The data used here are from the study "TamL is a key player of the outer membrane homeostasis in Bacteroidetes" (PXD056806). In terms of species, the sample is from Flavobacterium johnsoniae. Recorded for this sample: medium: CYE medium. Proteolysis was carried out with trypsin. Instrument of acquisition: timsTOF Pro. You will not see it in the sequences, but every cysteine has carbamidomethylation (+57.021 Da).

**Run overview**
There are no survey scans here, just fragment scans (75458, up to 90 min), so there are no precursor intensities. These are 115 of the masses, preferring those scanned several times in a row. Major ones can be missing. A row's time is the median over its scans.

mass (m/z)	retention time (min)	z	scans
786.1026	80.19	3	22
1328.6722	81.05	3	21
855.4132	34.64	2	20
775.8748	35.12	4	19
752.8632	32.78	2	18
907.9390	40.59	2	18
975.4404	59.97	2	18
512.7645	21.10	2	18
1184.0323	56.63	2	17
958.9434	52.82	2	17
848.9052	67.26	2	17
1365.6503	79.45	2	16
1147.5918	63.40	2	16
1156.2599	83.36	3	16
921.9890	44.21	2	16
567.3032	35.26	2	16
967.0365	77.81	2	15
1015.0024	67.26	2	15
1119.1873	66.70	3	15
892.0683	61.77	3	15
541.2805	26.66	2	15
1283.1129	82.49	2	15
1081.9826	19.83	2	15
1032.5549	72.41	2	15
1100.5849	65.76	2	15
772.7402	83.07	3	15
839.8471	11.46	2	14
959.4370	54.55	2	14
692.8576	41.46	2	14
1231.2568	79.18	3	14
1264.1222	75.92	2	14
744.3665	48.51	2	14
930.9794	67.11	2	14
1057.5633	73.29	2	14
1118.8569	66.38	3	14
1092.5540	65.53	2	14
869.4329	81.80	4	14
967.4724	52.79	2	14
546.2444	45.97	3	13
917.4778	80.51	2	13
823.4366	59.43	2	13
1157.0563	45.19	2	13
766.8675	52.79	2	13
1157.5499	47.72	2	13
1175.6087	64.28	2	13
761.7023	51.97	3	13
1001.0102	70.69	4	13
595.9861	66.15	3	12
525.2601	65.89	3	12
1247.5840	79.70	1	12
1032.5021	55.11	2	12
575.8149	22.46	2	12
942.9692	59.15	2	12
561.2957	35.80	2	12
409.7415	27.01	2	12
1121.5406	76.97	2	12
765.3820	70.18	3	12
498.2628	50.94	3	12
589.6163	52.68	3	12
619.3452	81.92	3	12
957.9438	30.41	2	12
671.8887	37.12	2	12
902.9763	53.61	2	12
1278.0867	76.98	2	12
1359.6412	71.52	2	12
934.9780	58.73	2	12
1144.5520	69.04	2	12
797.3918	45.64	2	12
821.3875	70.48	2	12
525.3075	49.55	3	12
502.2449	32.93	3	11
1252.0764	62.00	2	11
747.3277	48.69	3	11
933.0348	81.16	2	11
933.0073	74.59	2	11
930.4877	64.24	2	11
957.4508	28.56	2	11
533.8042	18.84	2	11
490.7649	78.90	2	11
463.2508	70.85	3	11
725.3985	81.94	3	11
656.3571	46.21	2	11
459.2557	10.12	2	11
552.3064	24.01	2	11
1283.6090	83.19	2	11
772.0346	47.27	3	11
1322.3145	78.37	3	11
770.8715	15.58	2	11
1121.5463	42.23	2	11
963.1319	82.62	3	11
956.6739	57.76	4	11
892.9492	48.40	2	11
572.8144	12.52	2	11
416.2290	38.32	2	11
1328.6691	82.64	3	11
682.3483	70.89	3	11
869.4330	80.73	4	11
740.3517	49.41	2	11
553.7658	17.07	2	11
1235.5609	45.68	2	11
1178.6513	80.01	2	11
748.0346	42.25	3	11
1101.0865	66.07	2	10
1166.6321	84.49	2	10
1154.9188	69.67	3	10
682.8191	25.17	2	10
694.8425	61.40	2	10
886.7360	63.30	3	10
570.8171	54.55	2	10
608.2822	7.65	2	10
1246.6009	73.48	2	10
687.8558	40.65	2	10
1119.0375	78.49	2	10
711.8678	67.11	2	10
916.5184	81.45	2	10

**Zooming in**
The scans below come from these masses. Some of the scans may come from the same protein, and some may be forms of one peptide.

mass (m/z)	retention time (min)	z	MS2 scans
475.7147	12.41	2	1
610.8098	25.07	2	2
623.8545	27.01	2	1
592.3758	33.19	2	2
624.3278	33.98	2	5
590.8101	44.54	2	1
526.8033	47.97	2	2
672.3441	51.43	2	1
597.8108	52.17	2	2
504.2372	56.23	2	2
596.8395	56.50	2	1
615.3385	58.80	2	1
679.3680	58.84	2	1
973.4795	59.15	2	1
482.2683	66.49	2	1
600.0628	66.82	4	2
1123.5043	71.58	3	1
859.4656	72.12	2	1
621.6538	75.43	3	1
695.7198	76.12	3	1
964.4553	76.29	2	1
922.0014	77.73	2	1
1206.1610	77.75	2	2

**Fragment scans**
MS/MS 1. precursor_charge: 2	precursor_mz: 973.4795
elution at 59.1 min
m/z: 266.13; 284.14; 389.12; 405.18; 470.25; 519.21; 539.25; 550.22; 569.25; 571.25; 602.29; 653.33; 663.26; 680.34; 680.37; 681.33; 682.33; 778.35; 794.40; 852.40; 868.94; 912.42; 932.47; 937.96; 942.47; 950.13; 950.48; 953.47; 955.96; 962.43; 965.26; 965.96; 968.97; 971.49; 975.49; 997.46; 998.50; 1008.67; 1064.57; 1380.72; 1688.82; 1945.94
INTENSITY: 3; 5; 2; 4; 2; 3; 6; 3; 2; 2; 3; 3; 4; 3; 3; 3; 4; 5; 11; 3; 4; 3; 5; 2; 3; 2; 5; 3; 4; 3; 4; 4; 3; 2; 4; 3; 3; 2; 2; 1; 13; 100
Rank 1: AGEFYIDSLGVNPNHQGK - 90%
Source protein: Ribosomal protein S18 acetylase RimI (SAMN05444388_104275, A0A1M5MRB8)
Explained peaks:
405.18: b4
550.22: b5-18
653.33: a6
680.34: y6
681.33: b6
778.35: b7-18
794.40: y7
937.96: y17^2
950.48: y9
1688.82: y15
1945.94: prec

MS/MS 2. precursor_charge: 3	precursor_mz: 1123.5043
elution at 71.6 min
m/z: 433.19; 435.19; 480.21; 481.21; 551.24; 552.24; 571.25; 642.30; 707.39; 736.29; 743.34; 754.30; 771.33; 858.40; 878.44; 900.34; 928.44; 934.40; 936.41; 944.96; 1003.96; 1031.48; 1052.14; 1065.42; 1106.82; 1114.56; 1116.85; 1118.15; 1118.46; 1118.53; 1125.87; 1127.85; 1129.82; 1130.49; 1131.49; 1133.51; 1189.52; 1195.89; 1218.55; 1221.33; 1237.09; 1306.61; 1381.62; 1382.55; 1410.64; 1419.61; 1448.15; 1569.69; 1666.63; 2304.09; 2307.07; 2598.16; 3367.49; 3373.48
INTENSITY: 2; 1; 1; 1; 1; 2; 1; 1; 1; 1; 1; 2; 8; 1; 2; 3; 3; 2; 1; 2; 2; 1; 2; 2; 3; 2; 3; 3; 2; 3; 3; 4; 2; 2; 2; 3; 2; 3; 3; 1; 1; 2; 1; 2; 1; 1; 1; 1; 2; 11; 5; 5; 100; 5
Rank 1: TNYTAGYYMPAESTDFNAVEQHGFANIDNK - 60%; none of these - 40%
Source protein: SusC-like TonB-dependent receptor (Fjoh_1213, A5FKM4), if the peptide is right
Explained peaks:
480.21: b4
551.24: b5
743.34: a7
754.30: b7-17
771.33: b7
878.44: y8
934.40: b8
1003.96: y18^2
1065.42: b9
2304.09: y21
2598.16: y23

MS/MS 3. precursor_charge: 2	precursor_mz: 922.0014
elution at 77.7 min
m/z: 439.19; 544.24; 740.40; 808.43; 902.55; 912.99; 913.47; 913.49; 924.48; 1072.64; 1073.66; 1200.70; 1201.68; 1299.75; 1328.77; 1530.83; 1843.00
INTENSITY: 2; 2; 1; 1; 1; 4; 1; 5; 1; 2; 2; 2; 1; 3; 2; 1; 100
Rank 1: NPTSGSVEGILDLSGLRK - 60%; none of these - 40%
Source protein: Glutamine cyclotransferase (Fjoh_4569, A5FB48), if the peptide is right
Explained peaks:
439.19: b5-18
544.24: b6
912.99: prec-18^2
913.49: prec-17^2
1200.70: y11
1299.75: y12
1530.83: y15
1843.00: prec

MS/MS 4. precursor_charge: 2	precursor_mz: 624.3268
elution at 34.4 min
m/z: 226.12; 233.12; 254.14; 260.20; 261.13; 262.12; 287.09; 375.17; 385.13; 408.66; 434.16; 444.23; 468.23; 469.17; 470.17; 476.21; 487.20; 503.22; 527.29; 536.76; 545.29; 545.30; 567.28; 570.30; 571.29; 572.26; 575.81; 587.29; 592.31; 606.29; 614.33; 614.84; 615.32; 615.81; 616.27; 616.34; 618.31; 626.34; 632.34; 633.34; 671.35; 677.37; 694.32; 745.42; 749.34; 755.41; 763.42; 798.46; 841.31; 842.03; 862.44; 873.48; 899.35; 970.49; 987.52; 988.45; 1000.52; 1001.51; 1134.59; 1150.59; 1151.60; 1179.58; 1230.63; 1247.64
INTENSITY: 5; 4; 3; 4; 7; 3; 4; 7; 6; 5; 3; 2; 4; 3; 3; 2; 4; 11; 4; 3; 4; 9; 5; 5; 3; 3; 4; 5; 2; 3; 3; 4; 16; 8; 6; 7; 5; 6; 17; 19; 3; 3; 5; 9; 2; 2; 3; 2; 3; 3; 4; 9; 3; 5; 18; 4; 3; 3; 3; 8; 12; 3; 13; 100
Rank 1: no peptide assigned

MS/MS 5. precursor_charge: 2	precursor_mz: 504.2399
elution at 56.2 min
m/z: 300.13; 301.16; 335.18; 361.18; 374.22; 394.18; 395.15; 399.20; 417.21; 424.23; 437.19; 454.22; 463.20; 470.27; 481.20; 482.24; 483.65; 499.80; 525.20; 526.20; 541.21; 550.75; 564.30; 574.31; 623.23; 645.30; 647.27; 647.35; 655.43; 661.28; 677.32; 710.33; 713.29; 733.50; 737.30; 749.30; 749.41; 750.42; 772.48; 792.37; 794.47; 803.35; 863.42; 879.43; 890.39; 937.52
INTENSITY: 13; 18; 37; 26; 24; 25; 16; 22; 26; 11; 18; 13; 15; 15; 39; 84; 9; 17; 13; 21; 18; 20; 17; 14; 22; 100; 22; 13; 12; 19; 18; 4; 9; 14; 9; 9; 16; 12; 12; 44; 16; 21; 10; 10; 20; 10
Rank 1: TNFYFGMK - 98%
Source protein: Alpha-2-macroglobulin domain protein (Fjoh_1529, A5FJR3)
Explained peaks:
335.18: y3
482.24: y4
645.30: y5
713.29: b6-17
792.37: y6

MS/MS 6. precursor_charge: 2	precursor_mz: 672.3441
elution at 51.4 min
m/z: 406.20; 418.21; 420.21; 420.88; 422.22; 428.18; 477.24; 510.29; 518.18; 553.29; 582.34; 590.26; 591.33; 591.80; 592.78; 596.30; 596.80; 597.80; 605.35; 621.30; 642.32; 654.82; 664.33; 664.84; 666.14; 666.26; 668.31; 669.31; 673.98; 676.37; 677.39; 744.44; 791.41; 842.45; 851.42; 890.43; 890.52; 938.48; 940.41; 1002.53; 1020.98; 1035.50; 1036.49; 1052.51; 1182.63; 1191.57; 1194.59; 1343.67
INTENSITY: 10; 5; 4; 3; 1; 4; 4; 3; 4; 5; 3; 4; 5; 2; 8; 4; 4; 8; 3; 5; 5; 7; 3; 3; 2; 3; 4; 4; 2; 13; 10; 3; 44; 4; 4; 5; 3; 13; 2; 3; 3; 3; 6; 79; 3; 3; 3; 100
Rank 1: YKNFDASMLVR - 99%
Source protein: SusC-like TonB-dependent receptor (Fjoh_1213, A5FKM4)
Explained peaks:
406.20: b3
605.35: y5
668.31: b5
676.37: y6
791.41: y7
938.48: y8
940.41: b8-17
1035.50: y9-17
1052.51: y9
1343.67: prec

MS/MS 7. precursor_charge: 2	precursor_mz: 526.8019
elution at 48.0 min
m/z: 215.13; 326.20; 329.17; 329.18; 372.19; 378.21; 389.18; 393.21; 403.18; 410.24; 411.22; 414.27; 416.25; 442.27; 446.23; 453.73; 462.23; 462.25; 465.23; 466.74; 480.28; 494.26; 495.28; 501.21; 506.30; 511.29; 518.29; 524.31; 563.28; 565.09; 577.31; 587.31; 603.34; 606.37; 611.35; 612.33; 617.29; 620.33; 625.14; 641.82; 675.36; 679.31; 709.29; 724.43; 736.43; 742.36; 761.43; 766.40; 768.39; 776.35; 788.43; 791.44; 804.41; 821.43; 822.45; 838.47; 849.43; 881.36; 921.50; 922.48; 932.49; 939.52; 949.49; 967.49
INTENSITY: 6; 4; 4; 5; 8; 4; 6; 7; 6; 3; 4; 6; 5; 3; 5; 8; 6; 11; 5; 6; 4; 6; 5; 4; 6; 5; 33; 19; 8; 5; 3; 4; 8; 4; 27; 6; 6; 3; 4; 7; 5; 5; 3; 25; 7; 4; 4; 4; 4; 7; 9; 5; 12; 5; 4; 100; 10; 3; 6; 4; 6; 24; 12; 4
Rank 1: LTNLSLTYK - 99%
Source protein: SusC-like TonB-dependent receptor (Fjoh_1213, A5FKM4)
Explained peaks:
329.18: b3
378.21: int LTY
393.21: y3-18
442.27: b4
465.23: int SLTY
506.30: y4-18
511.29: b5-18
518.29: prec-17^2
524.31: y4
611.35: y5
724.43: y6
838.47: y7
921.50: y8-18
922.48: y8-17
939.52: y8

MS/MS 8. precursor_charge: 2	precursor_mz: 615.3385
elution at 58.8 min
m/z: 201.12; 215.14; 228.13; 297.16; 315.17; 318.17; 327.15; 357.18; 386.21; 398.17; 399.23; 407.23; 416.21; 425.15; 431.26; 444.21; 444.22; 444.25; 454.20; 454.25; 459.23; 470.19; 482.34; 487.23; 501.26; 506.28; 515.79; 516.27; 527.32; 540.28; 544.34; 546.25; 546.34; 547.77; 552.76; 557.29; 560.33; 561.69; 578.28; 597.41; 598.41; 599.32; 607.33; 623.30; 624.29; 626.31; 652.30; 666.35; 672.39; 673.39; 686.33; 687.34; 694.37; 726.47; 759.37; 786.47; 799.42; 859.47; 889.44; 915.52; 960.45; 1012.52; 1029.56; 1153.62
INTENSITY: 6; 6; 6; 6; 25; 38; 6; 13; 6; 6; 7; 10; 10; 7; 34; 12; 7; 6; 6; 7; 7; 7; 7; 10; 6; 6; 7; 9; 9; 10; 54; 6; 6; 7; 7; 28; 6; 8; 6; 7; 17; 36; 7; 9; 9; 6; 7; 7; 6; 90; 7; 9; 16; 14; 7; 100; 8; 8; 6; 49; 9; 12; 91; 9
Rank 1: SINELELINGK - 99%
Source protein: Glutamine cyclotransferase (Fjoh_4569, A5FB48)
Explained peaks:
201.12: b2
297.16: b3-18
315.17: b3
318.17: y3
357.18: int INE
416.21: a4
431.26: y4
444.21: b4
506.28: y9-18^2
527.32: y5-17
540.28: b5-17
544.34: y5
557.29: b5
673.39: y6
686.33: b6
786.47: y7
799.42: b7
915.52: y8
1012.52: y9-17
1029.56: y9

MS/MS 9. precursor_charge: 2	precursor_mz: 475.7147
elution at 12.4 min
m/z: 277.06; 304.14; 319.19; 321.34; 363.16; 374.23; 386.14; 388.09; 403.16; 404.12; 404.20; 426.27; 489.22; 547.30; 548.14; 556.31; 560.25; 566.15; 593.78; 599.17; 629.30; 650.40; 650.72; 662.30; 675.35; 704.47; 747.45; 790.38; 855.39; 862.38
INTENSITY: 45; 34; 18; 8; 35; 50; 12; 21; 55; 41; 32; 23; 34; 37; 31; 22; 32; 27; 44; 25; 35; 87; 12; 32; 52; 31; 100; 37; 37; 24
Rank 1: CDQCIVR - 98%
Source protein: cAMP-binding domain of CRP or a regulatory subunit of cAMP-dependent protein kinases (SAMN05444388_105278, A0A1M5P8Y2)
Explained peaks:
404.12: b3
547.30: y4
675.35: y5
790.38: y6

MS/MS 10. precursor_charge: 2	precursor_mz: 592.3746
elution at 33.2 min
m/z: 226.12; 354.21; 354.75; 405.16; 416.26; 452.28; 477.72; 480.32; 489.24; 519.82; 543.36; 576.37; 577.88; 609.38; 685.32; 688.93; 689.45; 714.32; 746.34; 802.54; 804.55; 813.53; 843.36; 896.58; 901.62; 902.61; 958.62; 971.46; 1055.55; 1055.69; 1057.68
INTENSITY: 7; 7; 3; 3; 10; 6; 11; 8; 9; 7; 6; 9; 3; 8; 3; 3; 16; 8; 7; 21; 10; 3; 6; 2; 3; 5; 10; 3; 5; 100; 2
Rank 1: GAPGVIIVTTKK - 99%
Source protein: SusC-like TonB-dependent receptor (Fjoh_1213, A5FKM4)
Explained peaks:
226.12: b3
480.32: int PGVII
519.82: y10-17^2
576.37: y5
689.45: y6
802.54: y7
901.62: y8
958.62: y9
1055.69: y10

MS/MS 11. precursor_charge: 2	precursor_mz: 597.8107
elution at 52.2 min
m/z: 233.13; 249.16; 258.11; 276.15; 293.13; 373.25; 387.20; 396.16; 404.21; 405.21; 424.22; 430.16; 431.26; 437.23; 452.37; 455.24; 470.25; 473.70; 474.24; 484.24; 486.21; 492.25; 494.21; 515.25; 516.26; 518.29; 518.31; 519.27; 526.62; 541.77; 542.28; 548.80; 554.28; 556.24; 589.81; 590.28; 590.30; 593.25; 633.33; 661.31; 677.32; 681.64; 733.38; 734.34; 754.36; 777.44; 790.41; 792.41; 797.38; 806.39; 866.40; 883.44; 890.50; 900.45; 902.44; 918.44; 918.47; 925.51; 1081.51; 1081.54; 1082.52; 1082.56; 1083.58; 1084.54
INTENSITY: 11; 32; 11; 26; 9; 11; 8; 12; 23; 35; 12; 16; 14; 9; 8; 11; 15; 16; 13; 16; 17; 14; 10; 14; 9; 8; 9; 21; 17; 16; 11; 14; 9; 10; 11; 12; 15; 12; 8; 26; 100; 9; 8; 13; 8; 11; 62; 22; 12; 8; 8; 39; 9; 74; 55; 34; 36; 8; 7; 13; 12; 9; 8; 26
Rank 1: IYQLSWQEK - 99%
Source protein: Glutamine cyclotransferase (Fjoh_4569, A5FB48)
Explained peaks:
249.16: a2
276.15: y2
387.20: b3-18
404.21: y3
405.21: b3
518.29: b4
590.30: y4
677.32: y5
790.41: y6
900.45: y7-18
902.44: b7-17
918.47: y7
1081.54: y8

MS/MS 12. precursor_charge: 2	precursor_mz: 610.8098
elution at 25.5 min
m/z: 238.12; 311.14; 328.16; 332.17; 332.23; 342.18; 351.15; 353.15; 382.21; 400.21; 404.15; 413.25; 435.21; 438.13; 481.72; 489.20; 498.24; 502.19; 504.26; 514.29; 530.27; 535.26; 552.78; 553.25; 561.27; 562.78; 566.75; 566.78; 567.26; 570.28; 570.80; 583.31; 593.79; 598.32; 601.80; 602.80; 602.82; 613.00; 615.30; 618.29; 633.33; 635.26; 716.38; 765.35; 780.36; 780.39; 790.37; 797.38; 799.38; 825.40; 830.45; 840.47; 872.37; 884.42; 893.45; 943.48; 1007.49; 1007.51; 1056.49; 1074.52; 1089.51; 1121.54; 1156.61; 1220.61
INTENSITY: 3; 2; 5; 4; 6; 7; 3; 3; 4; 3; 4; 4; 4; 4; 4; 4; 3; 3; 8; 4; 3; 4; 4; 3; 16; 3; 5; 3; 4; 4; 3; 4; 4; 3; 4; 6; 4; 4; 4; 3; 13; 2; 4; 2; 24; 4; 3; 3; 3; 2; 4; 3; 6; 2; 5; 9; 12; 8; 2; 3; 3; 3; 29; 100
Rank 1: not identified

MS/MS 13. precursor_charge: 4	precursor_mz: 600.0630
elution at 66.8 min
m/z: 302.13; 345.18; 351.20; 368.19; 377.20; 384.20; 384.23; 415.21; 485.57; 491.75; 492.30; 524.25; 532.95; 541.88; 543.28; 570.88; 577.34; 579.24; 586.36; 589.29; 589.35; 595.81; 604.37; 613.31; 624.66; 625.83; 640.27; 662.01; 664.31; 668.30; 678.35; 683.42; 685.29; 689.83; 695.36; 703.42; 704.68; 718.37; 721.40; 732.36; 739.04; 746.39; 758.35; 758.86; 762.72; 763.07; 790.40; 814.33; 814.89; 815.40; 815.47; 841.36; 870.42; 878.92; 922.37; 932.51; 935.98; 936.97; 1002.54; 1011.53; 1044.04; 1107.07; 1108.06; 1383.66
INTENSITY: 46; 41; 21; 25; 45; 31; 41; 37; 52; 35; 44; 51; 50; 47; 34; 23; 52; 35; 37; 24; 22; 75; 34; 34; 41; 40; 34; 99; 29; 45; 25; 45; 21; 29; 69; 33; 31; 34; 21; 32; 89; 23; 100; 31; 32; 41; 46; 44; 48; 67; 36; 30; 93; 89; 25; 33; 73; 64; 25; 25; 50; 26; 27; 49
Rank 1: LAETLLQLHDDFGENPDKTLK - 90%
Source protein: cAMP-binding domain of CRP or a regulatory subunit of cAMP-dependent protein kinases (SAMN05444388_105278, A0A1M5P8Y2)
Explained peaks:
302.13: int AET
345.18: int DKT
415.21: b4
586.36: y5-18
595.81: prec-17^4
604.37: y5
683.42: y6-18
689.83: y12^2
695.36: y18^3
718.37: b13-18^2
758.35: y13^2
814.89: y14^2
815.40: y14^2 13C
815.47: y7
870.42: y15-17^2
878.92: y15^2
1107.07: y19^2

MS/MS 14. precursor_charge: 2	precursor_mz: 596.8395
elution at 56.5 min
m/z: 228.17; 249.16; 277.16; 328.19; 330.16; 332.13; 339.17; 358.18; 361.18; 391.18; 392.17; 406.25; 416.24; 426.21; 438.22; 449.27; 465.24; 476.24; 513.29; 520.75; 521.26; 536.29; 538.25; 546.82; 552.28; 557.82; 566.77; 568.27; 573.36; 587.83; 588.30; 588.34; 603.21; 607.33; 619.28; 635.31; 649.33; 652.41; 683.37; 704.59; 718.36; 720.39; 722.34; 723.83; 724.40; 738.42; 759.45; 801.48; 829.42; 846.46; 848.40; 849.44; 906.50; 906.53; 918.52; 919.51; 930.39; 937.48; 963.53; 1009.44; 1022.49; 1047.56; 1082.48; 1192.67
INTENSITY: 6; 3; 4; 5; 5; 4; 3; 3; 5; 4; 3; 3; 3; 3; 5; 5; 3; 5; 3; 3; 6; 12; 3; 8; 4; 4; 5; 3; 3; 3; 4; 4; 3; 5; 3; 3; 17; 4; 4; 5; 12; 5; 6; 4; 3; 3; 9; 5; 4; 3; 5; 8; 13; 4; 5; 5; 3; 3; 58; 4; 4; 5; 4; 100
Rank 1: TKGFWVEVVK - 90%
Source protein: Alpha-2-macroglobulin domain protein (Fjoh_1529, A5FJR3)
Explained peaks:
228.17: y2-18
328.19: int VEV
391.18: int GFW
416.24: b4-18
465.24: b8-18^2
573.36: y5
587.83: prec-18^2
588.34: prec-18^2 13C
759.45: y6
906.50: y7
963.53: y8
1192.67: prec

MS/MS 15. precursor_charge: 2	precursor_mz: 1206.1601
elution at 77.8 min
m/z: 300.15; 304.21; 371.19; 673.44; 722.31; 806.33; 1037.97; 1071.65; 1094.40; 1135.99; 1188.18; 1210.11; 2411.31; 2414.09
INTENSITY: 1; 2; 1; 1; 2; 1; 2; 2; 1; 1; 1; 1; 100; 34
Rank 1: DAIAVVNPTSGSVEGILDLSGLRK - 60%; none of these - 40%
Source protein: Glutamine cyclotransferase (Fjoh_4569, A5FB48), if the peptide is right
Explained peaks:
300.15: b3
371.19: b4
673.44: y6
1071.65: y10
2411.31: prec

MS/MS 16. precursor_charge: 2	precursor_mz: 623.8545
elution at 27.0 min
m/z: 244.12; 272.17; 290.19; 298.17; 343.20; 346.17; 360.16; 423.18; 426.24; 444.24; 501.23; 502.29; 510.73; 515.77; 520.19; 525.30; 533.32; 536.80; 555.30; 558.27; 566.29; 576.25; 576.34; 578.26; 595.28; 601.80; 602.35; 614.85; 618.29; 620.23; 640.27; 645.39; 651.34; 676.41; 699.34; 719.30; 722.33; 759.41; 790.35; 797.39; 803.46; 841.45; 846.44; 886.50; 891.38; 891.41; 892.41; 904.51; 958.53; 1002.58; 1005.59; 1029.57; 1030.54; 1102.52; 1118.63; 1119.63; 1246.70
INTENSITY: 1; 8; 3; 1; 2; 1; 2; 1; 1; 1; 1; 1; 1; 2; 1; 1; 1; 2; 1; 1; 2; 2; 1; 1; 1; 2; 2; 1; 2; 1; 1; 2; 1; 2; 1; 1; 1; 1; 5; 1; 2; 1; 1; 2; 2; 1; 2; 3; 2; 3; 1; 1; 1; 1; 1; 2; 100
Rank 1: KDVTGAVSSIAAK - 90%
Source protein: SusC-like TonB-dependent receptor (Fjoh_1213, A5FKM4)
Explained peaks:
244.12: b2
343.20: b3
426.24: b4-18
444.24: b4
502.29: y11^2
576.34: y6
614.85: prec-18^2
803.46: y9
886.50: y10-18
904.51: y10
958.53: b10
1029.57: b11
1118.63: y12
1246.70: prec

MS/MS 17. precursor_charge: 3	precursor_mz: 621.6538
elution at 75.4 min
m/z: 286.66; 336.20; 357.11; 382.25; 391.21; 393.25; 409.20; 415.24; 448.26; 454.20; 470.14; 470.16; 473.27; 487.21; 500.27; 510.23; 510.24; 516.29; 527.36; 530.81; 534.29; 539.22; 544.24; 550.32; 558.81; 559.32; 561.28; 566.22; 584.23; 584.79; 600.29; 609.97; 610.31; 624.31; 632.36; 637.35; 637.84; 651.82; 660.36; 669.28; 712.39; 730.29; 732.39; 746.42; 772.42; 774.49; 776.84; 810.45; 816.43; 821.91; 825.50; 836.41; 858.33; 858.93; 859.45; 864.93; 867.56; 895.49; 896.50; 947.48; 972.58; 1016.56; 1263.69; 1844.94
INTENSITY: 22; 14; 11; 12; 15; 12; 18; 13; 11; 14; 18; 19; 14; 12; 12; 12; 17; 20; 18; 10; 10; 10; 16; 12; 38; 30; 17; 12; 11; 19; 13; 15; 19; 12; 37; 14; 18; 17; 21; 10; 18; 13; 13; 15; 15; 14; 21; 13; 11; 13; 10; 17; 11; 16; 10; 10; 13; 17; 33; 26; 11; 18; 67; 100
Rank 1: QEDNLFGSLKADLDLGK - 90%
Source protein: SusC-like TonB-dependent receptor (Fjoh_1213, A5FKM4)
Explained peaks:
470.16: b4-17
558.81: y11^2
632.36: y12^2
660.36: y6
730.29: b6-17
821.91: b15-17^2
858.93: b16^2
859.45: y16-17^2
972.58: y9
1263.69: y12

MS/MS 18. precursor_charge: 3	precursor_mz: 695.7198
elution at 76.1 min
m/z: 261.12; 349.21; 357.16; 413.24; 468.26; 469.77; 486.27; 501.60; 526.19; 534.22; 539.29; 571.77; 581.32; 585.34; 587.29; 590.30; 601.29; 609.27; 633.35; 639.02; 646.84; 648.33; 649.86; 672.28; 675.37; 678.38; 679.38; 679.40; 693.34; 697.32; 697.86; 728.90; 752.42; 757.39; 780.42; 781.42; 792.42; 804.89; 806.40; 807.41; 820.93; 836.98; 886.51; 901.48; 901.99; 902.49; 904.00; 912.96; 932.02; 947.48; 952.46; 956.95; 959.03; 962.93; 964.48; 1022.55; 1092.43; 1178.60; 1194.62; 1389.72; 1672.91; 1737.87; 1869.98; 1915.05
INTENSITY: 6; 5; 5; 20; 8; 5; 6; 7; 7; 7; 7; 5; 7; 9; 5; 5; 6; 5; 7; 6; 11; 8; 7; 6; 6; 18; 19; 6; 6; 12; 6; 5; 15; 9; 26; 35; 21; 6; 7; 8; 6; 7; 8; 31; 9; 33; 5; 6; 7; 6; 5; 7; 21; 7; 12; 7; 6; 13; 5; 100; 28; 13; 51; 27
Rank 1: AVLEIGIPCVVKPLMSSSGK - 90%
Source protein: Formate-dependent phosphoribosylglycinamide formyltransferase (purT, A5FJ49)
Explained peaks:
357.16: int PCV
413.24: b4
639.02: y18^3
646.84: y12^2
780.42: y15^2
806.40: y8
901.48: y17^2
1389.72: y13
1672.91: y16
1915.05: y18

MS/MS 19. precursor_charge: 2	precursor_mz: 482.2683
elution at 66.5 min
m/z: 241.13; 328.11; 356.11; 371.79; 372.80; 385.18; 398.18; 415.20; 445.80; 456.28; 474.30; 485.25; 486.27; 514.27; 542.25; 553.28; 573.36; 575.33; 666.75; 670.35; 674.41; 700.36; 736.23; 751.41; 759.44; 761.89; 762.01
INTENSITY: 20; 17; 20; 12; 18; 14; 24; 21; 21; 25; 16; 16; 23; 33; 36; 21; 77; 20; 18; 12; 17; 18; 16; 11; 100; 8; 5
Rank 1: GFWVEVVK - 90%
Source protein: Alpha-2-macroglobulin domain protein (Fjoh_1529, A5FJR3)
Explained peaks:
415.20: int WVE
456.28: y4-18
474.30: y4
573.36: y5
700.36: b6-18
759.44: y6

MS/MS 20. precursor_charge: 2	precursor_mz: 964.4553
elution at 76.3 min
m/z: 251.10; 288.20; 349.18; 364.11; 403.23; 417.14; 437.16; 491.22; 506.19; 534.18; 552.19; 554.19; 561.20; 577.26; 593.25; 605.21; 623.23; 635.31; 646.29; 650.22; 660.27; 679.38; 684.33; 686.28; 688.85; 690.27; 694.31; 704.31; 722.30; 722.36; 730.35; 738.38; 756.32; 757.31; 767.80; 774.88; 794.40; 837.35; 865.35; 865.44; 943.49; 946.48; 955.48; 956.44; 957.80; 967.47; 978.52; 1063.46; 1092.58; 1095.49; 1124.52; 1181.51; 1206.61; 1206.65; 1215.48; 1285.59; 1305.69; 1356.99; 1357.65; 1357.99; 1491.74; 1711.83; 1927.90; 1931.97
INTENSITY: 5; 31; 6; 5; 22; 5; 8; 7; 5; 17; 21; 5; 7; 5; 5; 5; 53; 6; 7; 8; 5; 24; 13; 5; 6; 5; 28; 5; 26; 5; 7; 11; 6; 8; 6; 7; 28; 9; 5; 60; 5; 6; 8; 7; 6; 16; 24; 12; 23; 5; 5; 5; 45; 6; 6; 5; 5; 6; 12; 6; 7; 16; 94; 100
Rank 1: TDYGDAVNNIADYIDIR - 99%
Source protein: Alpha-2-macroglobulin domain protein (Fjoh_1529, A5FJR3)
Explained peaks:
288.20: y2
403.23: y3
437.16: b4
534.18: b5-18
552.19: b5
605.21: b6-18
623.23: b6
679.38: y5
694.31: a7
722.30: b7
774.88: y14^2
794.40: y6
865.44: y7
978.52: y8
1063.46: b10
1092.58: y9
1206.61: y10
1305.69: y11
1491.74: y13
1711.83: y15
1927.90: prec

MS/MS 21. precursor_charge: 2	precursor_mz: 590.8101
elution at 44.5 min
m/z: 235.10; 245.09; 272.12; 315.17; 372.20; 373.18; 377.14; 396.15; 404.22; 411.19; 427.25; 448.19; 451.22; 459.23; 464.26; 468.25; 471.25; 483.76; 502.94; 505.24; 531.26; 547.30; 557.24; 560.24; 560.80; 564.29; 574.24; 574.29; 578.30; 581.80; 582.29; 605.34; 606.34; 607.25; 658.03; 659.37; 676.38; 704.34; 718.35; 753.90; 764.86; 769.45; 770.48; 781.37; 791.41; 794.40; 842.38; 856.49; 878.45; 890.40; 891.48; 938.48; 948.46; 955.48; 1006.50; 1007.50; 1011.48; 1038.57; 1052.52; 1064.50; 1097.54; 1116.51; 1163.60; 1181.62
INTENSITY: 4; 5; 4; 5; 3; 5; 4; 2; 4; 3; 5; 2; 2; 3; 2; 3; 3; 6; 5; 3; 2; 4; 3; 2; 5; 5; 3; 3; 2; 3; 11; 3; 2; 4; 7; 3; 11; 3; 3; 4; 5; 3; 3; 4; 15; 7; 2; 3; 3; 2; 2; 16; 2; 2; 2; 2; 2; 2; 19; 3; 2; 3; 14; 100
Compared with scan 6, the neutral mass is about 163.07 Da lighter. Recurring here: that scan's y5, y6, y7, y8 and y9. Shifted by that mass: that scan's b5 to 505.24 (b4 here).
Rank 1: KNFDASMLVR - 99%
Source protein: SusC-like TonB-dependent receptor (Fjoh_1213, A5FKM4)
Explained peaks:
372.20: b3-18
373.18: b3-17
448.19: int NFDA
505.24: b4
581.80: prec-18^2
605.34: y5
676.38: y6
791.41: y7
890.40: b8-17
938.48: y8
1006.50: b9
1007.50: b9 13C
1052.52: y9

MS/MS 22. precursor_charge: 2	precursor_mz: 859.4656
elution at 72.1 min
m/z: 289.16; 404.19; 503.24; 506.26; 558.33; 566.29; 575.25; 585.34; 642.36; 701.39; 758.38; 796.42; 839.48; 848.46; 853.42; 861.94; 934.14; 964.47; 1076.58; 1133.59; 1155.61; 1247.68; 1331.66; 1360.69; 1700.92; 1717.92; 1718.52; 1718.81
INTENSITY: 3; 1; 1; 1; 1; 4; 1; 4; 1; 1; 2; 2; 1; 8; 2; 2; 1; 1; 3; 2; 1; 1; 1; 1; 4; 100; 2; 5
Rank 1: KQTNIGLDFALLDNR - 45%; KQTNLGLDFALLDNR - 45%
Mass alone cannot separate the I and L versions.
Source protein: SusC-like TonB-dependent receptor (Fjoh_1213, A5FKM4)
Explained peaks (first sequence):
289.16: y2
404.19: y3
585.34: b5
642.36: b6
701.39: y6
848.46: y7
1076.58: y9
1133.59: y10
1717.92: prec

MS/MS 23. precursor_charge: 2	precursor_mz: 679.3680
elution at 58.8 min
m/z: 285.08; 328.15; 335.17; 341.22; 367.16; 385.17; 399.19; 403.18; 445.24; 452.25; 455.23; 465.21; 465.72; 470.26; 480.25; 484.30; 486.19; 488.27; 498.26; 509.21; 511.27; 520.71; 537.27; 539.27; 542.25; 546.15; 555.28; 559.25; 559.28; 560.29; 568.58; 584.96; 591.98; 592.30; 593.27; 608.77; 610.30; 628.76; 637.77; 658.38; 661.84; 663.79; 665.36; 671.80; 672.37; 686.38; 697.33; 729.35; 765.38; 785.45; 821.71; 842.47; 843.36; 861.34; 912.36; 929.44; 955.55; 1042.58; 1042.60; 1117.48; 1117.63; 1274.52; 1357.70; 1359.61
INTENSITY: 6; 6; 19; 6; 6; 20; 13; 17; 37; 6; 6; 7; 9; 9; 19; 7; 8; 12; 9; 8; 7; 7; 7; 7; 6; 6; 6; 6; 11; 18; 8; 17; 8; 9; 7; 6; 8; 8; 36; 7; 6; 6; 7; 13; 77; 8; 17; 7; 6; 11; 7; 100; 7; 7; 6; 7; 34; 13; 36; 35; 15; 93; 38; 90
Rank 1: ESVSIGILNPNSK - 99%
Source protein: Glutamine cyclotransferase (Fjoh_4569, A5FB48)
Explained peaks:
341.22: int ILN
385.17: b4-18
403.18: b4
445.24: y4
498.26: b5-18
542.25: y5-17
555.28: b6-18
559.28: y5
672.37: y6
686.38: b7
785.45: y7
842.47: y8
955.55: y9
1042.60: y10

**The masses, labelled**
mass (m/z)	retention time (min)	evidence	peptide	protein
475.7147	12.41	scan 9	CDQCIVR	cAMP-binding domain of CRP or a regulatory subunit of cAMP-dependent protein kinases (A0A1M5P8Y2)
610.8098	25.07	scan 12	not assigned	-
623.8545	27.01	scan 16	KDVTGAVSSIAAK	SusC-like TonB-dependent receptor (A5FKM4)
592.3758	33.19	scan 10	GAPGVIIVTTKK	SusC-like TonB-dependent receptor (A5FKM4)
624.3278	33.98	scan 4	not assigned	-
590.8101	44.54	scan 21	KNFDASMLVR	SusC-like TonB-dependent receptor (A5FKM4)
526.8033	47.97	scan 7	LTNLSLTYK	SusC-like TonB-dependent receptor (A5FKM4)
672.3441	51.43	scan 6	YKNFDASMLVR	SusC-like TonB-dependent receptor (A5FKM4)
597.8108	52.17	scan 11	IYQLSWQEK	Glutamine cyclotransferase (A5FB48)
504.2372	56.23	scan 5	TNFYFGMK	Alpha-2-macroglobulin domain protein (A5FJR3)
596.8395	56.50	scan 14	TKGFWVEVVK	Alpha-2-macroglobulin domain protein (A5FJR3)
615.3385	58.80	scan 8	SINELELINGK	Glutamine cyclotransferase (A5FB48)
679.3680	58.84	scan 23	ESVSIGILNPNSK	Glutamine cyclotransferase (A5FB48)
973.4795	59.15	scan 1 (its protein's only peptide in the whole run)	AGEFYIDSLGVNPNHQGK	Ribosomal protein S18 acetylase RimI (A0A1M5MRB8) (rests on one peptide)
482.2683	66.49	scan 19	GFWVEVVK	Alpha-2-macroglobulin domain protein (A5FJR3)
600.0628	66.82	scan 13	LAETLLQLHDDFGENPDKTLK	cAMP-binding domain of CRP or a regulatory subunit of cAMP-dependent protein kinases (A0A1M5P8Y2)
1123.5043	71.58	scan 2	TNYTAGYYMPAESTDFNAVEQHGFANIDNK (uncertain)	SusC-like TonB-dependent receptor (A5FKM4), if the peptide is right
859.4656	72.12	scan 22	KQTNIGLDFALLDNR (I or L uncertain)	SusC-like TonB-dependent receptor (A5FKM4)
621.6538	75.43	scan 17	QEDNLFGSLKADLDLGK	SusC-like TonB-dependent receptor (A5FKM4)
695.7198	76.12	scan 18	AVLEIGIPCVVKPLMSSSGK	purT
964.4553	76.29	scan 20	TDYGDAVNNIADYIDIR	Alpha-2-macroglobulin domain protein (A5FJR3)
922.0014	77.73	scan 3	NPTSGSVEGILDLSGLRK (uncertain)	Glutamine cyclotransferase (A5FB48), if the peptide is right
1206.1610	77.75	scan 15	DAIAVVNPTSGSVEGILDLSGLRK (uncertain)	Glutamine cyclotransferase (A5FB48), if the peptide is right

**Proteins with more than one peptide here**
- Scans 5, 14, 19 and 20: 4 peptides of Alpha-2-macroglobulin domain protein (Fjoh_1529, A5FJR3). These scans cover residues 1821-1837, 1841-1848 and 1886-1895 of its 1895 residues.
- Scans 6, 7, 10, 16, 17, 21 and 22: 7 peptides of SusC-like TonB-dependent receptor (Fjoh_1213, A5FKM4). These scans cover residues 222-234, 325-336, 523-539, 587-595, 776-790 and 951-961 of its 1090 residues. Scan 2 may belong here too.
- Scans 8, 11 and 23: 3 peptides of Glutamine cyclotransferase (Fjoh_4569, A5FB48). These scans cover residues 45-57, 192-200 and 268-278 of its 349 residues. Scans 3 and 15 may belong here too.
- Scans 9 and 13: 2 peptides of cAMP-binding domain of CRP or a regulatory subunit of cAMP-dependent protein kinases (SAMN05444388_105278, A0A1M5P8Y2). These scans cover residues 4-10 and 154-174 of its 226 residues.